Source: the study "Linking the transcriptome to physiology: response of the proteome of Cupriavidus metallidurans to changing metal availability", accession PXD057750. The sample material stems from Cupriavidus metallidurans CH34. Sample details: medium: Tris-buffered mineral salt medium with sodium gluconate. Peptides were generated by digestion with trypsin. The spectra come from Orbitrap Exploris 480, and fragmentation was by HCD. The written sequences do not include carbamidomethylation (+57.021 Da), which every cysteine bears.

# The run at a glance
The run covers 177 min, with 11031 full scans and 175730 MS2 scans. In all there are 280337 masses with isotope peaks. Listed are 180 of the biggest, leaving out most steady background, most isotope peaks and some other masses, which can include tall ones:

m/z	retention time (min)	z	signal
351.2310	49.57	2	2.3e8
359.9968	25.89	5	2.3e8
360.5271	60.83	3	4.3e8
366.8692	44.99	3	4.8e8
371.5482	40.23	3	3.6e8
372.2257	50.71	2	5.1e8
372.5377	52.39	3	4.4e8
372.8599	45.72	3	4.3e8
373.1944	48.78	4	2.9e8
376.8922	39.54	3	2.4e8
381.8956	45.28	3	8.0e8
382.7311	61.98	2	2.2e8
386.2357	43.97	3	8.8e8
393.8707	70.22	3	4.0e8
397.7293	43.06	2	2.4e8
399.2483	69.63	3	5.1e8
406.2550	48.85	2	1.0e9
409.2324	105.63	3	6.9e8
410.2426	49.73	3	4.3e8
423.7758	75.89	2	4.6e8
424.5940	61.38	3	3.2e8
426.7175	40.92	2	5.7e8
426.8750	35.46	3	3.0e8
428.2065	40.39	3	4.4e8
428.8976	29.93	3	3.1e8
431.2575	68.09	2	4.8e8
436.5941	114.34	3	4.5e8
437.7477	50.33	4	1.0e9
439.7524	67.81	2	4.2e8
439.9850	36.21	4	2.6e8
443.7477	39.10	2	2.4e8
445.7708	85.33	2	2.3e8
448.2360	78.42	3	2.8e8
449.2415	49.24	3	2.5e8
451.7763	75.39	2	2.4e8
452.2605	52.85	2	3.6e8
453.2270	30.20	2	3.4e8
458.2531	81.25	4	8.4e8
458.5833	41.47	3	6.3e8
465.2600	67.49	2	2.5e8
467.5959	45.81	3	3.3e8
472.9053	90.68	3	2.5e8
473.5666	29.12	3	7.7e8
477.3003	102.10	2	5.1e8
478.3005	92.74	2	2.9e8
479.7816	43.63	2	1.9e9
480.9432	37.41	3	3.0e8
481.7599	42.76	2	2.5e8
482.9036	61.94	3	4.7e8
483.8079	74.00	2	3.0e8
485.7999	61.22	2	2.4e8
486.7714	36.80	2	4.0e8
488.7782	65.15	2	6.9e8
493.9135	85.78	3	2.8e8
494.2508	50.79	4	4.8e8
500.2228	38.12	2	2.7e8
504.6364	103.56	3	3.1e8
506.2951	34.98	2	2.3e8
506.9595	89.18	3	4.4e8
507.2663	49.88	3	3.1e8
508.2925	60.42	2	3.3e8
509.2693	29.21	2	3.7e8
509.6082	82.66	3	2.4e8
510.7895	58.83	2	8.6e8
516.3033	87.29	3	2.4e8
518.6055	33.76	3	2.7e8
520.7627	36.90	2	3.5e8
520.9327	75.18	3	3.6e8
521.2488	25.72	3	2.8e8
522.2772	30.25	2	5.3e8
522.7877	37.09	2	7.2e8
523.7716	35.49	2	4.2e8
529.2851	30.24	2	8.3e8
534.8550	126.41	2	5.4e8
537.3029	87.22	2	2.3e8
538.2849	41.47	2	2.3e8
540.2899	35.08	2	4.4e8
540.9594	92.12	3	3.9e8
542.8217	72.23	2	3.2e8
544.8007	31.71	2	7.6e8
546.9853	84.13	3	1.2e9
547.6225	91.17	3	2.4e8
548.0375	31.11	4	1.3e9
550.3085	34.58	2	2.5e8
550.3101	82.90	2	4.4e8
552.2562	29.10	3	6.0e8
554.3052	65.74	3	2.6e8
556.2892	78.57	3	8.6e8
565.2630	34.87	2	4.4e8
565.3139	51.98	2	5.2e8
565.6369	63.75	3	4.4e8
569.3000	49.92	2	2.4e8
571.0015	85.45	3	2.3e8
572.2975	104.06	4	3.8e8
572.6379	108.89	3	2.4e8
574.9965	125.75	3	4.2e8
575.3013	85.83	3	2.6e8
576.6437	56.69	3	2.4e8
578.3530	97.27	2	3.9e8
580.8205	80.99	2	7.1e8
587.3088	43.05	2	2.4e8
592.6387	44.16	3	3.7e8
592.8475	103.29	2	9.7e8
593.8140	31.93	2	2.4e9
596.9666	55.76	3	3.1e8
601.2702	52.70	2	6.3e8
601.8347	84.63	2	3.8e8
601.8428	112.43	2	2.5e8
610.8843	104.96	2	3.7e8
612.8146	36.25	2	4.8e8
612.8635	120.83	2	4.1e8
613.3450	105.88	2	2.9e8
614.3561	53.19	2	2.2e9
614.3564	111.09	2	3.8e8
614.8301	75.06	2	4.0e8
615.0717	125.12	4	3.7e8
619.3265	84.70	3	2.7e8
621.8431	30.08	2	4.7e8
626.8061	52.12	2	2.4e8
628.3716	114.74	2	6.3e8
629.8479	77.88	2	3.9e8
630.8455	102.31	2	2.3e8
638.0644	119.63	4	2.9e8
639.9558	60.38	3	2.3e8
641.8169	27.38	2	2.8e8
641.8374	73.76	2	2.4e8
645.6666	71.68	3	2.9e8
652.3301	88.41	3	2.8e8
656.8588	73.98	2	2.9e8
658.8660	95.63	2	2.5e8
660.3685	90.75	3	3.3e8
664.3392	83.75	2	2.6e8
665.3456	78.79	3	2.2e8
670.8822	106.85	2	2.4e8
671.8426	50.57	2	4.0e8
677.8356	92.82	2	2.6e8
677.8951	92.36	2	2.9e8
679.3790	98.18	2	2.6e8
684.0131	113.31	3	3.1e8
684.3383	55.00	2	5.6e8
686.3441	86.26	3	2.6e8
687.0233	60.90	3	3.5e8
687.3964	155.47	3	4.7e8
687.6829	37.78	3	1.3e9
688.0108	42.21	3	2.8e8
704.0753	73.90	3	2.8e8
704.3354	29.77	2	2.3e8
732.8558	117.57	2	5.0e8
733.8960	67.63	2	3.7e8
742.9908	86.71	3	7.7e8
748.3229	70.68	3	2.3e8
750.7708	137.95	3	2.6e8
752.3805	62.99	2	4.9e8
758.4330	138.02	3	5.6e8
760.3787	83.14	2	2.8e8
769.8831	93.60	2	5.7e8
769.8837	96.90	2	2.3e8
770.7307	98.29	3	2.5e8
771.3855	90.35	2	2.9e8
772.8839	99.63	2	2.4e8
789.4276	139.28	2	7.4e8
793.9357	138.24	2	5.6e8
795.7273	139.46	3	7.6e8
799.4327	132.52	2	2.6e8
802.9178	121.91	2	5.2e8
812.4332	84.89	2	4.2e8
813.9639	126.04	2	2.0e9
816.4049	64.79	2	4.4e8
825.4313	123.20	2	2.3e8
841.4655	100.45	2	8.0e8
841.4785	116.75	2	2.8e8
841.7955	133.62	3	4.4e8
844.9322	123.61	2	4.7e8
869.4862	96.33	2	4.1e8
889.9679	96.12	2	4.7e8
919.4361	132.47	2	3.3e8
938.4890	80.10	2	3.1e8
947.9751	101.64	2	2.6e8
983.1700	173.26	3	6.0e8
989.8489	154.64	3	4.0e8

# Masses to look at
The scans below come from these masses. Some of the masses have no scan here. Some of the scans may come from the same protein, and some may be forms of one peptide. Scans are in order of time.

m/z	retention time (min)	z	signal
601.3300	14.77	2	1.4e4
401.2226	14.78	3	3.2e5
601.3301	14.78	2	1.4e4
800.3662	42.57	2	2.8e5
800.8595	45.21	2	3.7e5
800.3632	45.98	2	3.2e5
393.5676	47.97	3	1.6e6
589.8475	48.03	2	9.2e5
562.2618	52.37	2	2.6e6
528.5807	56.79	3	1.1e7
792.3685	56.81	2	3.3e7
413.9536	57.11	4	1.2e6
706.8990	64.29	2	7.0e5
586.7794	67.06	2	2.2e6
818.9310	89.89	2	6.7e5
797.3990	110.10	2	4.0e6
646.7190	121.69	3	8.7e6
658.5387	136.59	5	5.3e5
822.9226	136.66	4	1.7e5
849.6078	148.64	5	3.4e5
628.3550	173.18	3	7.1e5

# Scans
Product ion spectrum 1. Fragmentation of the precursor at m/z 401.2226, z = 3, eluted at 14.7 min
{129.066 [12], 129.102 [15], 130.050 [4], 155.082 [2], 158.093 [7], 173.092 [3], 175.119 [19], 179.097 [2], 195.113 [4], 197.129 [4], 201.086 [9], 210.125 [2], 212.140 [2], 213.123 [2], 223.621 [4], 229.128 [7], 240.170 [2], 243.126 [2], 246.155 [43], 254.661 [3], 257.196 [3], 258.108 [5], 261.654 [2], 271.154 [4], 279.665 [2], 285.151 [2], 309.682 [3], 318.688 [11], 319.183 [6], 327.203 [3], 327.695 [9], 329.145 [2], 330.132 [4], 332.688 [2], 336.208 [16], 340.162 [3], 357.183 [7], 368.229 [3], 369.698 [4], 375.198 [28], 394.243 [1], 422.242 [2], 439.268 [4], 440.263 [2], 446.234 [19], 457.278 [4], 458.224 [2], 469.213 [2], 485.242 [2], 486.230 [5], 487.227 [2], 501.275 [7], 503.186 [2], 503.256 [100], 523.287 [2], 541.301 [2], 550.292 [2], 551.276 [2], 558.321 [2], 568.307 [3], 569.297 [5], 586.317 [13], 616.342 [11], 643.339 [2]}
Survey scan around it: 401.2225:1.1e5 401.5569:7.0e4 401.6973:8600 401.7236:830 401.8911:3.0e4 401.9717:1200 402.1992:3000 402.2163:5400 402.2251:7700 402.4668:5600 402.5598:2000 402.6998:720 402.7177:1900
Matches:
#1 KKAEELGAEAR, 99%
Source protein: Extra-cytoplasmic Solute Receptor (bug, Q1LLH4)
Peak labels:
ion	m/z
y(5)	503.256
y(2)	246.155
y(3)	375.198
y(1)	175.119
y(4)	446.234
b(2) 2+	129.102
b(5)	586.317
internal GA	129.066
y(6)	616.342
internal AE	201.086
y(3)-H2O	357.183
y(2)-NH3	229.128
y(1)-NH3	158.093
y(5)-NH3	486.230
b(5)-NH3	569.297
internal GAE	258.108
b(4)-H2O	439.268
y(4) 2+	223.621
internal AEE	330.132
b(4)	457.278
b(5)-H2O	568.307
b(2)	257.196
internal AE-CO	173.092
a(5)	558.321
b(5)-NH3 2+	285.151
internal KAEE	458.224
y(3)-H2O 2+	179.097
b(2)-NH3	240.170
internal GAEA	329.145
y(5)-H2O	485.242
y(5)-H2O 2+	243.126

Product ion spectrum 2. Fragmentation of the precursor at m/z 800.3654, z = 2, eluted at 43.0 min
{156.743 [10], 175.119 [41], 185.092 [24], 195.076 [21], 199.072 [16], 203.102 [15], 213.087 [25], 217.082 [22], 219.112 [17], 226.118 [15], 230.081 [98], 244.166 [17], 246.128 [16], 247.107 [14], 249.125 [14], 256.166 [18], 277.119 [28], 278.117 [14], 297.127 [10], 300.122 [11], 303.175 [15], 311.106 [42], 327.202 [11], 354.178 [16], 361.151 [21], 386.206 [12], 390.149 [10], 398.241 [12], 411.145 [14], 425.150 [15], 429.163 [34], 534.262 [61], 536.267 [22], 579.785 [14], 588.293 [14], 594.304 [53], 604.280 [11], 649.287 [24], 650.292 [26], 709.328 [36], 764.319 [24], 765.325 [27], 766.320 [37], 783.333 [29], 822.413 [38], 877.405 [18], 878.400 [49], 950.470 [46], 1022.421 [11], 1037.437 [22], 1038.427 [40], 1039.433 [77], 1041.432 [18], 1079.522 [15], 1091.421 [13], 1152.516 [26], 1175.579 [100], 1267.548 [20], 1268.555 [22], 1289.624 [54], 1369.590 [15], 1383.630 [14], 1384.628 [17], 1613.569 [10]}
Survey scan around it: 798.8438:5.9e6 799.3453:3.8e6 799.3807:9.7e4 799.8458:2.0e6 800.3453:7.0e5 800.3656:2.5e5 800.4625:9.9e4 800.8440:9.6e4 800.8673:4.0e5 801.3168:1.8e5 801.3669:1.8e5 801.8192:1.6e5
Matches:
#1 YM[+15.9949]NPQQLDQYQR, 99%
Source protein: Extra-cytoplasmic Solute Receptor (bug, Q1LLH4)
Peak labels:
ion	m/z
y(9)	1175.579
y(10)	1289.624
y(4)	594.304
y(7)	950.470
b(2)	311.106
y(1)	175.119
y(6)	822.413
y(5)	709.328
b(3)-CH4SO	361.151
internal PQQ	354.178
b(3)	425.150
y(2)	303.175
y(9)-NH3 2+	579.785
y(9) 2+	588.293
b(2)-CH4SO	247.107
Likely co-fragmented peptide: ETTDLCLDDGSTNR, 2+, precursor 798.84. Ions: y(5) 534.262, y(6) 649.287, y(7) 764.319, y(8) 877.405, y(9) 1037.437

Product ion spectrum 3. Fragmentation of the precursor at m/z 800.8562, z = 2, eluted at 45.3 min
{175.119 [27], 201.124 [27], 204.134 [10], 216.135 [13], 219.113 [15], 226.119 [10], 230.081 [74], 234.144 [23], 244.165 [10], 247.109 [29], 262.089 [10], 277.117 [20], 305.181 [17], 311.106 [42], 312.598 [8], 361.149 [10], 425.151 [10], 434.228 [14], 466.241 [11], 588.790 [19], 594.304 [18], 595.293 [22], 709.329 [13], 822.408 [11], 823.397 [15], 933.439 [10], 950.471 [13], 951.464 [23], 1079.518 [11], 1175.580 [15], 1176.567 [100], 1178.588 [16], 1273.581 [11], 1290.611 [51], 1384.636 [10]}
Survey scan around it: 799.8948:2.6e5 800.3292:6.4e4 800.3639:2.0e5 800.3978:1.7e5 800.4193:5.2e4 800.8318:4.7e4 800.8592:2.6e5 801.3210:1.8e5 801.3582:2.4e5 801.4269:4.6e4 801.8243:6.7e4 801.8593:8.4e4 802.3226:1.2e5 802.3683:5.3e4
Compared with scan 2, this peptide measures about 0.98 Da heavier. Recurring here: scan 2's b(2), b(3), y(1), y(4), y(5), y(6) and y(7). Moved by the same mass, divided by the ion's charge: scan 2's y(9) to 1176.567, y(9) 2+ to 588.790, y(10) to 1290.611.
Matches:
#1 YM[+15.9949]NPQ[+0.9840]QLDQYQR, 85%
#2 YM[+15.9949]NPQQ[+0.9840]LDQYQR, 15%
The fragments leave the site open.
Source protein: Extra-cytoplasmic Solute Receptor (bug, Q1LLH4)
Peak labels (first sequence):
ion	m/z
y(9)	1176.567
y(10)	1290.611
b(2)	311.106
b(2)-CH4SO	247.109
y(1)	175.119
y(9) 2+	588.790
y(4)	594.304
y(5)	709.329
y(7)	950.471
y(10)-NH3	1273.581
y(6)	822.408
y(3)	466.241
y(8)	1079.518
b(3)-CH4SO	361.149
y(7)-NH3	933.439
b(3)	425.151

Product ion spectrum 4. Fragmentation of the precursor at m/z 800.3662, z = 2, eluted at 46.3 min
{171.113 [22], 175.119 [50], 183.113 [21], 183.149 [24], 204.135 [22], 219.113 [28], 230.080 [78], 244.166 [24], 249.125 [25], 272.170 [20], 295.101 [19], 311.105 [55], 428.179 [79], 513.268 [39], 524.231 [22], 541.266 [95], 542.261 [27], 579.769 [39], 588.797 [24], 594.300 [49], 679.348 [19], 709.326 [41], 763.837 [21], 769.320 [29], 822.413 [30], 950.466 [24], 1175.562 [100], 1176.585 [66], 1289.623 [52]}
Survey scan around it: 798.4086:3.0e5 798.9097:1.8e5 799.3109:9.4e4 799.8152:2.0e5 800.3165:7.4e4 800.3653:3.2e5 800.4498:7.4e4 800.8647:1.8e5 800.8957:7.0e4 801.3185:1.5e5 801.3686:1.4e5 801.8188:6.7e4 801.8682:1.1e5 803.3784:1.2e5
The same precursor as scan 2, but 3 min later. The peaks in common include scan 2's b(2), y(1), y(4), y(5), y(6), y(7) and y(10).
Matches:
#1 YM[+15.9949]NPQQLDQYQR, 99%
Source protein: Extra-cytoplasmic Solute Receptor (bug, Q1LLH4)
Peak labels:
ion	m/z
b(2)	311.105
y(10)	1289.623
y(1)	175.119
y(4)	594.300
y(5)	709.326
y(6)	822.413
y(7)	950.466

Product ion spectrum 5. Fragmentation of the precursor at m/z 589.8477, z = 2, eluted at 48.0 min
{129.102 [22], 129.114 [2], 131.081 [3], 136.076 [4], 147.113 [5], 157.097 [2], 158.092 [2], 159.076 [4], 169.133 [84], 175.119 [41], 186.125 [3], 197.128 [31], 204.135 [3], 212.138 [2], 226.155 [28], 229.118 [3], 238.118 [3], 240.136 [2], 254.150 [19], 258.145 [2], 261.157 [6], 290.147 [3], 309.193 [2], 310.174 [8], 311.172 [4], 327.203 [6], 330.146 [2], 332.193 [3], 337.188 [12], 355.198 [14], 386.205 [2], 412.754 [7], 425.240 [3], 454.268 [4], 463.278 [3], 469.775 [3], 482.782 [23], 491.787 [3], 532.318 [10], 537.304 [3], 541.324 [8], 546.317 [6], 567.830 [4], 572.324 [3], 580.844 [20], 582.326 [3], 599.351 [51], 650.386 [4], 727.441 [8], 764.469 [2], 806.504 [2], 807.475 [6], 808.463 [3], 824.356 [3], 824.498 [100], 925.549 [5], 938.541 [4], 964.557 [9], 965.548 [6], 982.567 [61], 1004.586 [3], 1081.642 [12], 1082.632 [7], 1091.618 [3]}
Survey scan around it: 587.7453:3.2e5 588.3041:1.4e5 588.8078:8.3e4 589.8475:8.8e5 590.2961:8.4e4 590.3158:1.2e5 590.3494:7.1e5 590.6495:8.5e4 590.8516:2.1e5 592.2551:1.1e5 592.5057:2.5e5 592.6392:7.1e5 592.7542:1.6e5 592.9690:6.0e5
Matches:
#1 PVGTPKPVIDR, 99%
Source protein: Extra-cytoplasmic Solute Receptor (bug, Q1LLH4)
Peak labels:
ion	m/z
y(7)	824.498
a(2)	169.133
y(9)	982.567
y(5)	599.351
y(1)	175.119
b(2)	197.128
a(3)	226.155
y(9)-H2O 2+	482.782
internal VG-CO	129.102
p-H2O 2+	580.844
b(3)	254.150
b(4)	355.198
y(10)	1081.642
b(4)-H2O	337.188
y(10)-H2O 2+	532.318
y(9)-H2O	964.557
y(10) 2+	541.324
y(6)	727.441
y(7) 2+	412.754
y(9)-NH3	965.548
y(7)-NH3	807.475
a(4)	327.203
y(8)	925.549
internal PKPVID	650.386
internal GT	159.076
y(8)-H2O 2+	454.268
y(5)-NH3	582.326
y(9) 2+	491.787
y(8) 2+	463.278
y(2)	290.147
internal PVID	425.240
internal GT-CO	131.081
internal ID	229.118
b(10)	1004.586
internal VGT	258.145
internal VG	157.097
y(3)-NH3	386.205
internal VGT-H2O	240.136
y(1)-NH3	158.092
imm(R)	129.114

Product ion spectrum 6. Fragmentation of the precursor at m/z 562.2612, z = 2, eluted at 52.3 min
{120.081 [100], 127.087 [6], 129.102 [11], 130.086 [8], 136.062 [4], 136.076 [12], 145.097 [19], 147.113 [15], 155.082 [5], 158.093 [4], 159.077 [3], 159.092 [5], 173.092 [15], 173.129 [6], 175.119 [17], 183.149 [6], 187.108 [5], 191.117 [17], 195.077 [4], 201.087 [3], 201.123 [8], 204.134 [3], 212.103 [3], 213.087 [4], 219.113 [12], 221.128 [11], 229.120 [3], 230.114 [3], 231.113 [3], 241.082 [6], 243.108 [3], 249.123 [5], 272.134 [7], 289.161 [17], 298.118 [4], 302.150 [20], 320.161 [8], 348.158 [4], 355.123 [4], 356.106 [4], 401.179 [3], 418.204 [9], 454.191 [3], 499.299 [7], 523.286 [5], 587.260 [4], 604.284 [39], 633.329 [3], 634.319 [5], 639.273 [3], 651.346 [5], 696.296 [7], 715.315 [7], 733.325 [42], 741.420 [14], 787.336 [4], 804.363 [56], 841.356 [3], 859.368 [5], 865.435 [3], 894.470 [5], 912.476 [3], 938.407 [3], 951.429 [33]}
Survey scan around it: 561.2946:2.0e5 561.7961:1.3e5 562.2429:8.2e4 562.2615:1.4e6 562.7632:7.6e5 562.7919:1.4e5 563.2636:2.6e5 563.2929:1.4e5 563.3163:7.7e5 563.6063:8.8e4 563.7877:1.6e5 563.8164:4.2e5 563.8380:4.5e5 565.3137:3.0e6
Matches:
#1 ATFAEWENR, 99%
Source protein: Protein with predicted thioesterase domain protein (Rmet_4384, Q1LF27)
Peak labels:
ion	m/z
imm(F)	120.081
y(6)	804.363
y(5)	733.325
y(4)	604.284
y(7)	951.429
b(3)-H2O	302.150
a(2)	145.097
internal FA-CO	191.117
y(2)	289.161
y(1)	175.119
b(2)	173.092
internal FA	219.113
internal TF-CO	221.128
y(3)	418.204
b(3)	320.161
y(5)-H2O	715.315
y(2)-NH3	272.134
b(2)-H2O	155.082
internal TF	249.123
imm(W)	159.092
y(4)-NH3	587.260
y(1)-NH3	158.093
y(6)-NH3	787.336
internal FAE	348.158
internal TF-H2O	231.113
internal AE	201.087
y(3)-NH3	401.179

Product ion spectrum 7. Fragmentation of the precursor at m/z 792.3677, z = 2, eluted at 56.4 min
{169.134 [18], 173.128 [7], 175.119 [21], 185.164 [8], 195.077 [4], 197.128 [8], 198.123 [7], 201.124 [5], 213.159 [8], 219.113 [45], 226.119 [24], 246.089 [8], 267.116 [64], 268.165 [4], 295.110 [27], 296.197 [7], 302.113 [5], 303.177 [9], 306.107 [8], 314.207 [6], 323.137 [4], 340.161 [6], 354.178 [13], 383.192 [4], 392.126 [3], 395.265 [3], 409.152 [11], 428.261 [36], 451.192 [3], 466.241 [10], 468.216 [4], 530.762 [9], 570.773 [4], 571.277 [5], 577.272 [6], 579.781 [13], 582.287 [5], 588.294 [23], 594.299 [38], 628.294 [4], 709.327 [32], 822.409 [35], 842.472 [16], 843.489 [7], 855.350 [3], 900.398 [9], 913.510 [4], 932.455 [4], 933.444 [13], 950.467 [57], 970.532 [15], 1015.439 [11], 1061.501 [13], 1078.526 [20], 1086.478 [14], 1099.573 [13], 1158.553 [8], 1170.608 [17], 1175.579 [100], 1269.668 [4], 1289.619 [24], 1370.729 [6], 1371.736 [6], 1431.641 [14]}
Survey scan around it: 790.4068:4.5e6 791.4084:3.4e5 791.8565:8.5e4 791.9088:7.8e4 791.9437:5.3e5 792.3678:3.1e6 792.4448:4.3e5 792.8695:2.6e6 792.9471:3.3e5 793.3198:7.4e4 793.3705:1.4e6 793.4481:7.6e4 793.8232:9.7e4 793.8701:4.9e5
Compared with scan 2, the neutral mass is about 16.00 Da lighter. Shared peaks include scan 2's y(2), y(4), y(5), y(6), y(7), y(9), y(9) 2+ and y(10). Shifted by that mass: that scan's b(2) to 295.110, b(3) to 409.152.
Matches:
#1 YMNPQQLDQYQR, 99%
Source protein: Extra-cytoplasmic Solute Receptor (bug, Q1LLH4)
Peak labels:
ion	m/z
y(9)	1175.579
a(2)	267.116
y(7)	950.467
y(4)	594.299
y(6)	822.409
y(5)	709.327
b(2)	295.110
internal PQ	226.119
y(10)	1289.619
y(9) 2+	588.294
y(1)	175.119
y(8)	1078.526
internal PQQ	354.178
y(9)-NH3 2+	579.781
y(7)-NH3	933.444
y(8)-NH3	1061.501
b(3)	409.152
y(3)	466.241
y(2)	303.177
y(8)-H2O 2+	530.762
internal MN	246.089
y(9)-NH3	1158.553
internal PQ-CO	198.123
internal NPQ	340.161
y(4)-NH3	577.272
internal PQQLD	582.287
y(7)-H2O	932.455
internal NPQQ	468.216
b(3)-NH3	392.126

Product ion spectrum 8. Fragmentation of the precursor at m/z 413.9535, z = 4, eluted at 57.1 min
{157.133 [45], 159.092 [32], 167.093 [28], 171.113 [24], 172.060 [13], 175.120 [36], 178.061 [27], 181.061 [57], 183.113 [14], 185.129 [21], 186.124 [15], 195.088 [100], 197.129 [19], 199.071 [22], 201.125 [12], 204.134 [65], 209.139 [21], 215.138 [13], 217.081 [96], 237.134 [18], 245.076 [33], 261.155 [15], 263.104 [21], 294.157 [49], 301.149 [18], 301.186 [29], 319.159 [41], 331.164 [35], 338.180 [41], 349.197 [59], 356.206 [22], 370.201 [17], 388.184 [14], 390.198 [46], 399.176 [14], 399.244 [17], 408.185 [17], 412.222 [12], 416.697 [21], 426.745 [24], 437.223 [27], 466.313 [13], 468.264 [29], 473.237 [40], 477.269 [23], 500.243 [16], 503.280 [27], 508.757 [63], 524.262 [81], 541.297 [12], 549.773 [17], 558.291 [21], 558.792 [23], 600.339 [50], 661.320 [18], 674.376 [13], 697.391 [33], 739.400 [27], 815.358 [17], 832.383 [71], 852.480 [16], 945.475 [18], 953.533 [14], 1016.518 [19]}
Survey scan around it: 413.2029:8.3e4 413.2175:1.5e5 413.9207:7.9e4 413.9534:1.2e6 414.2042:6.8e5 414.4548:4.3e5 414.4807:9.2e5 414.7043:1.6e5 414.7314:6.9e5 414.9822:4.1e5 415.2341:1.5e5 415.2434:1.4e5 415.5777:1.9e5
Matches:
#1 DEVGHVAIGNHWYR, 99%
Source protein: Ferritin-like domain-containing protein (Rmet_1060, Q1LPI0)
Peak labels:
ion	m/z
a(2)	217.081
y(3)	524.262
y(6)	832.383
y(8) 2+	508.757
internal VGH	294.157
y(2)	338.180
y(7) 2+	473.237
y(1)	175.120
y(4) 2+	331.164
b(2)	245.076
imm(W)	159.092
y(11) 3+	437.223
y(9) 2+ isotope	558.792
y(6) 2+	416.697
y(9) 2+	558.291
y(4)	661.320
y(7)	945.475
y(6)-NH3	815.358
y(6)-NH3 2+	408.185
y(9)-NH3 2+	549.773
y(8)-NH3 2+	500.243
y(5) 2+	388.184

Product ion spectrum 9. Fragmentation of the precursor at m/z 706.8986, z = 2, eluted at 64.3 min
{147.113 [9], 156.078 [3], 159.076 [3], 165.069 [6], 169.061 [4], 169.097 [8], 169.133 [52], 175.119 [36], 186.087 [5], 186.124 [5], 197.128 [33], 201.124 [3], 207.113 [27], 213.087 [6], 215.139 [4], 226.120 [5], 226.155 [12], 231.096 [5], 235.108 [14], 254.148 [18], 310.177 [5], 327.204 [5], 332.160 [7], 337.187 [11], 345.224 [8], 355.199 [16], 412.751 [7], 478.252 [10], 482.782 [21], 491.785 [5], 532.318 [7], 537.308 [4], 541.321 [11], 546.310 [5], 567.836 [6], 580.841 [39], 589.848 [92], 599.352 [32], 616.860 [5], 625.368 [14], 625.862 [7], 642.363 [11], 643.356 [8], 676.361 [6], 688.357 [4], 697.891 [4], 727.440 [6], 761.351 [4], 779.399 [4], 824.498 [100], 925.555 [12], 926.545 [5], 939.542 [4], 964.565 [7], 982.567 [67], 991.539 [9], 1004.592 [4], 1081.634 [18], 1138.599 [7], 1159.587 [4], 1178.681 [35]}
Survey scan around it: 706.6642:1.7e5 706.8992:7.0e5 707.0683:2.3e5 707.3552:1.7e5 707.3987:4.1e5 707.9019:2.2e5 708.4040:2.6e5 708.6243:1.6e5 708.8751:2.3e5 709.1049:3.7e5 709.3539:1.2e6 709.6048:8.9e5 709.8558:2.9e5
Compared with scan 5, the neutral mass is about 234.10 Da heavier. Recurring here: scan 5's y(6), y(7), y(7) 2+, y(8), y(9), y(9) 2+, y(10) and y(10) 2+.
Matches:
#1 YAPVGTPKPVIDR, 99%
Source protein: Extra-cytoplasmic Solute Receptor (bug, Q1LLH4)
Peak labels:
ion	m/z
y(7)	824.498
y(11) 2+	589.848
y(9)	982.567
internal PV-CO	169.133
y(11)-H2O 2+	580.841
y(1)	175.119
y(11)	1178.681
internal PV	197.128
y(5)	599.352
a(2)	207.113
y(9)-H2O 2+	482.782
y(10)	1081.634
internal PVG	254.148
internal PVGT	355.199
y(12) 2+	625.368
b(2)	235.108
y(8)	925.555
internal PK	226.155
y(10) 2+	541.321
internal AP	169.097
b(3)	332.160
y(7) 2+	412.751
y(9)-H2O	964.565
y(10)-H2O 2+	532.318
y(6)	727.440
y(9) 2+	491.785
internal TPK	327.204
y(12)-NH3 2+	616.860
p-H2O 2+	697.891
internal GT	159.076

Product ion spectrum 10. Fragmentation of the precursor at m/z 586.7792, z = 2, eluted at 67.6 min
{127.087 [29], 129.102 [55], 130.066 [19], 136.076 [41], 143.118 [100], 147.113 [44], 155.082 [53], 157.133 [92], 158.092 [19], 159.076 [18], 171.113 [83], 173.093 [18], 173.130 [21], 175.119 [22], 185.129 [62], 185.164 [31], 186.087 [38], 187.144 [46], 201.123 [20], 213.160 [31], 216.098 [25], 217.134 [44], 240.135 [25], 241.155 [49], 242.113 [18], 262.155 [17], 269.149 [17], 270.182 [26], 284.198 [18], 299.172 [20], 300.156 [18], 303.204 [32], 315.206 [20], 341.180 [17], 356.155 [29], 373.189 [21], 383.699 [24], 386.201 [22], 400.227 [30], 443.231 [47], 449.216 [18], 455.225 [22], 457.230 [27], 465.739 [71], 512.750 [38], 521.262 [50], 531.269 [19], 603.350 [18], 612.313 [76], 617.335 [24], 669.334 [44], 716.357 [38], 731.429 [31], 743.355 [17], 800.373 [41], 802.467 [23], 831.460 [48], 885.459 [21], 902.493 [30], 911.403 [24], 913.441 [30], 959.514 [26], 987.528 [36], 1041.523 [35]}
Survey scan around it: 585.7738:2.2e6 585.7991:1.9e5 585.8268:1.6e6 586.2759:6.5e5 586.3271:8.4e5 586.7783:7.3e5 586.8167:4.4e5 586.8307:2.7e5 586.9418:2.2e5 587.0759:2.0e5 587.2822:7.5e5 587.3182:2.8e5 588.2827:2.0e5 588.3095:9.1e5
Matches: unknown

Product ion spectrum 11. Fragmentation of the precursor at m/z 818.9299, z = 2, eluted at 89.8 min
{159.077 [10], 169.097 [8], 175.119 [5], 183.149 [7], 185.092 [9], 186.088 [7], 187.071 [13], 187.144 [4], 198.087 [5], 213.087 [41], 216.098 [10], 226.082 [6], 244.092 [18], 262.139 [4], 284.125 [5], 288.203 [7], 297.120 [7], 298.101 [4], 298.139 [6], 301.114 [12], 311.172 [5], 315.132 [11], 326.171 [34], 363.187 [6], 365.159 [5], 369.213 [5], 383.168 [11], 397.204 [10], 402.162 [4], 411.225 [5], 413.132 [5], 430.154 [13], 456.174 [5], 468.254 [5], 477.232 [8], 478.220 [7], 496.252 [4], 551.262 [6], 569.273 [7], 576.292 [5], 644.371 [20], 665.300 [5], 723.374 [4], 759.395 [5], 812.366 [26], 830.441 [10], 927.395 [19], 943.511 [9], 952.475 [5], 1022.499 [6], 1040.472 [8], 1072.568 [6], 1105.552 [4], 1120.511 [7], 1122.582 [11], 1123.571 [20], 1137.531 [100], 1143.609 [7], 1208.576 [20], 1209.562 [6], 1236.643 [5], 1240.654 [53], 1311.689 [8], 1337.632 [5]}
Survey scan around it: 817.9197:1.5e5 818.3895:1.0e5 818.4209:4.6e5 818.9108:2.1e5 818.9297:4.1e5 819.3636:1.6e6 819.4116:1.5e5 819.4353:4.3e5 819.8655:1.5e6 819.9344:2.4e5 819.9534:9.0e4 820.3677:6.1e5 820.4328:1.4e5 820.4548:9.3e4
Matches:
#1 PDIAPAEIADSPLATR, 99%
Source protein: Ferritin-like domain-containing protein (Rmet_1060, Q1LPI0)
Peak labels:
ion	m/z
y(12)	1240.654
b(2)	213.087
b(3)	326.171
y(6)	644.371
y(8)	830.441
b(4)	397.204
y(9)	943.511
a(2)	185.092
y(13)	1311.689
y(11)	1143.609
y(10)	1072.568
internal PAE	298.139
a(4)	369.213
y(7)	759.395
y(1)	175.119
internal PAEI	411.225
Likely co-fragmented peptide: DANEAPLDFNNFRD, 2+, precursor 819.36. Ions: b(2) 187.071, b(3) 301.114, b(4) 430.154, y(4) 551.262, y(5) 665.300, y(6) 812.366, y(7) 927.395, y(9) 1137.531, y(10) 1208.576

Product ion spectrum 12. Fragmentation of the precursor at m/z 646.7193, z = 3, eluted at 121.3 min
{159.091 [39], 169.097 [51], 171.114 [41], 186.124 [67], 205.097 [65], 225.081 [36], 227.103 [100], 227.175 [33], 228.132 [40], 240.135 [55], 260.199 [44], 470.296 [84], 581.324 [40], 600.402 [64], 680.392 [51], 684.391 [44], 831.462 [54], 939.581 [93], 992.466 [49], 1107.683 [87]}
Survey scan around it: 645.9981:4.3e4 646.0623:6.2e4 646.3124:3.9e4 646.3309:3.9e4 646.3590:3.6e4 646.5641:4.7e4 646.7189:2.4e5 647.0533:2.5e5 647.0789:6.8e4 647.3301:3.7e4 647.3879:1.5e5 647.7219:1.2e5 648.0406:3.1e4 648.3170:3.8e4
Matches: none found

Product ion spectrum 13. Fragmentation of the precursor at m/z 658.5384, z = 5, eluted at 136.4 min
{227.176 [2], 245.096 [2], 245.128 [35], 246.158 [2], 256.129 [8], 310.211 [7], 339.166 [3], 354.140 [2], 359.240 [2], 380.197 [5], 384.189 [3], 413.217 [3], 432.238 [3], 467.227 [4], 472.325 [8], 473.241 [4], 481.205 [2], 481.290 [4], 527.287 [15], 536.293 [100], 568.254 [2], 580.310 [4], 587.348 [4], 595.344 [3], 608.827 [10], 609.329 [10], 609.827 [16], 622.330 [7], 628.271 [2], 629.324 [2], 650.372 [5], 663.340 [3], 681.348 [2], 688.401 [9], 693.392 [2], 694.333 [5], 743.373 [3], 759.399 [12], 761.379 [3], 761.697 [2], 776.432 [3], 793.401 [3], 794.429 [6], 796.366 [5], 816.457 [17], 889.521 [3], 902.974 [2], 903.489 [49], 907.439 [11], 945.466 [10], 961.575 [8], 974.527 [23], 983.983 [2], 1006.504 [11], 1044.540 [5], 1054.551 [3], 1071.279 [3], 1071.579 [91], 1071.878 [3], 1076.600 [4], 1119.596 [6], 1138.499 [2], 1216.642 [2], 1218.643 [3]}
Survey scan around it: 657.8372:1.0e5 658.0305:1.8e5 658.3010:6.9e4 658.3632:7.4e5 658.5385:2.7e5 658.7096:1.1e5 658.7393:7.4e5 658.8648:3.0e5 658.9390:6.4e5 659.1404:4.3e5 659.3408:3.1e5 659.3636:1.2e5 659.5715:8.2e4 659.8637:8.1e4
Matches:
#1 ILSHEITLTPAFHDLDPMNVVWHGNYLR, 90%
Source protein: Protein with predicted thioesterase domain protein (Rmet_4384, Q1LF27)
Peak labels:
ion	m/z
y(6)	759.399
y(7)	945.466
y(5)	622.330
b(7)	794.429
y(6) 2+	380.197
y(8)	1044.540
y(7) 2+	473.241
b(5)	580.310
y(12) 2+	743.373
b(7)-H2O	776.432
b(8)-H2O	889.521
b(6)	693.392
b(2)	227.176
y(10) 2+	629.324

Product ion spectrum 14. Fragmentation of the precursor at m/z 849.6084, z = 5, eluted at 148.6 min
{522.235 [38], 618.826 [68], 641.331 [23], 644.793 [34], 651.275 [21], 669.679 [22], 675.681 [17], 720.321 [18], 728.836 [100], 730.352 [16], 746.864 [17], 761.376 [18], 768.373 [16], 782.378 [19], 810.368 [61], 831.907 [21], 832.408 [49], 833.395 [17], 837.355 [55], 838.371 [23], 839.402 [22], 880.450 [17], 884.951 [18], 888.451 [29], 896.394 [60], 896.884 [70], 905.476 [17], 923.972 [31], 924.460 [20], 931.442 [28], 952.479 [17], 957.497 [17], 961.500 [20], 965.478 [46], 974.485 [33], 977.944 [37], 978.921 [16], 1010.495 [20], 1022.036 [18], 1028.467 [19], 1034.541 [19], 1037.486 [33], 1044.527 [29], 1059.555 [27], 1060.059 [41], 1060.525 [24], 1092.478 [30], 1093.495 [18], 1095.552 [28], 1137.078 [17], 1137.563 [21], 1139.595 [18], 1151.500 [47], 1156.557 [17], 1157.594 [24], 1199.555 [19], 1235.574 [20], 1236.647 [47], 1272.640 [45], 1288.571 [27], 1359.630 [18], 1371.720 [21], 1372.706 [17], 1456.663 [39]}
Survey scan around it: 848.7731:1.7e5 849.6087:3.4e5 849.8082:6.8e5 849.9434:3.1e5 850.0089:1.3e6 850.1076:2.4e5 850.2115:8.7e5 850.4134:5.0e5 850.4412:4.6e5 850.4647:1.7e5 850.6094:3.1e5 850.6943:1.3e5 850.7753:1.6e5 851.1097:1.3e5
Matches:
#1 VADEEALHFTLLADHLATLGATYGDYPAHNSLWEMTDR, 90%
Source protein: Ferritin-like domain-containing protein (Rmet_1060, Q1LPI0)
Peak labels:
ion	m/z
y(12) 2+	728.836
y(13) 2+	810.368
y(15) 2+	896.394
y(6)	837.355
y(9)	1151.500
b(18)-H2O 2+	965.478
b(20) 2+ isotope	1060.059
y(12)	1456.663
y(4)	522.235
y(10) 2+	644.793
b(18) 2+	974.485
y(8)	1037.486
b(17) 2+	923.972
y(19) 2+	1092.478
b(16) 2+	888.451
b(20) 2+	1059.555
y(10)	1288.571
b(15) 2+	831.907
y(5)	651.275
y(17) 2+	1028.467
y(21) 2+	1199.555
y(11)	1359.630
b(19)-H2O 2+	1022.036
y(12)-NH3 2+	720.321

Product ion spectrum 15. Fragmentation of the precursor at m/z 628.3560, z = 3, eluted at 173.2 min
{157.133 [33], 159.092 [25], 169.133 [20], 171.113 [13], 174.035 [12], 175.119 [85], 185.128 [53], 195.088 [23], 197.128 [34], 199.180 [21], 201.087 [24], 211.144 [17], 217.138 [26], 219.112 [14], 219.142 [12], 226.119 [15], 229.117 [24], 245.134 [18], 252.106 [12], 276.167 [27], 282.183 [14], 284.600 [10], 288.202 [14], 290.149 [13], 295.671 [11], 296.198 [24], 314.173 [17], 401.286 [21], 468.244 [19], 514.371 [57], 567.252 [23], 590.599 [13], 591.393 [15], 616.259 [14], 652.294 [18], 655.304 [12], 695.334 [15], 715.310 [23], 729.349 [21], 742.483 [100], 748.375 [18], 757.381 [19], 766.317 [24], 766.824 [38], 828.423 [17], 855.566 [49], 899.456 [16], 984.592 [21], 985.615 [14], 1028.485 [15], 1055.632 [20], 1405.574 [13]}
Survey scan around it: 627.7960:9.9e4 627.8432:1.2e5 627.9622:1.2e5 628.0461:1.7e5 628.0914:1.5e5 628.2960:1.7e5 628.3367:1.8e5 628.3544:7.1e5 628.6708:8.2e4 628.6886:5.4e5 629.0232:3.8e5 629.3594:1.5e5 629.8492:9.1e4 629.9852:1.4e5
Matches:
#1 LAEVGDTAAAEIIDIILR, 99%
Source protein: Ferritin-like domain-containing protein (Rmet_1060, Q1LPI0)
Peak labels:
ion	m/z
y(6)	742.483
y(1)	175.119
y(4)	514.371
b(2)	185.128
y(7)	855.566
a(2)	157.133
internal AE	201.087
internal EV	229.117
y(3)	401.286
y(8)	984.592
y(9)	1055.632
b(8)	757.381
b(9)	828.423
b(3)	314.173
b(10)	899.456
b(11)	1028.485
y(2)	288.202

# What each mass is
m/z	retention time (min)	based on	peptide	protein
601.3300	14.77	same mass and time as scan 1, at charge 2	KKAEELGAEAR	bug
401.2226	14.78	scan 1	KKAEELGAEAR	bug
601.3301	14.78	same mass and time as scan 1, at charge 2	KKAEELGAEAR	bug
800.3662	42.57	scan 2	YM[+15.9949]NPQQLDQYQR	bug
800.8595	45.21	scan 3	YM[+15.9949]NPQ[+0.9840]QLDQYQR (site uncertain)	bug
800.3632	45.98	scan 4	YM[+15.9949]NPQQLDQYQR	bug
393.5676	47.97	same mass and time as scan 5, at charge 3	PVGTPKPVIDR	bug
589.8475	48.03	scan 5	PVGTPKPVIDR	bug
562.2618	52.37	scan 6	ATFAEWENR	Protein with predicted thioesterase domain protein (Q1LF27)
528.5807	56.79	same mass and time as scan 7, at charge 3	YMNPQQLDQYQR	bug
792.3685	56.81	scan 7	YMNPQQLDQYQR	bug
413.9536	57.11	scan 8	DEVGHVAIGNHWYR	Ferritin-like domain-containing protein (Q1LPI0)
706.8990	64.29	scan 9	YAPVGTPKPVIDR	bug
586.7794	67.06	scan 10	unknown	-
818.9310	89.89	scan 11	PDIAPAEIADSPLATR	Ferritin-like domain-containing protein (Q1LPI0)
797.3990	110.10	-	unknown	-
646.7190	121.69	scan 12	unknown	-
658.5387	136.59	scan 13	ILSHEITLTPAFHDLDPMNVVWHGNYLR	Protein with predicted thioesterase domain protein (Q1LF27)
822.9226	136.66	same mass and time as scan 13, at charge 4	ILSHEITLTPAFHDLDPMNVVWHGNYLR	Protein with predicted thioesterase domain protein (Q1LF27)
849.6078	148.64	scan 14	VADEEALHFTLLADHLATLGATYGDYPAHNSLWEMTDR	Ferritin-like domain-containing protein (Q1LPI0)
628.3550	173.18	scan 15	LAEVGDTAAAEIIDIILR	Ferritin-like domain-containing protein (Q1LPI0)

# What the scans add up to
- Scans 1, 2, 3, 4, 5, 7 and 9: 4 peptides of Extra-cytoplasmic Solute Receptor (bug, Q1LLH4). These scans cover residues 258-270 and 286-308 of its 326 residues.
- Scans 6 and 13: 2 peptides of Protein with predicted thioesterase domain protein (Rmet_4384, Q1LF27). These scans cover residues 4-31 and 81-89 of its 138 residues.
- Scans 8, 11, 14 and 15: 4 peptides of Ferritin-like domain-containing protein (Rmet_1060, Q1LPI0). These scans cover residues 2-17, 131-168 and 199-230 of its 283 residues.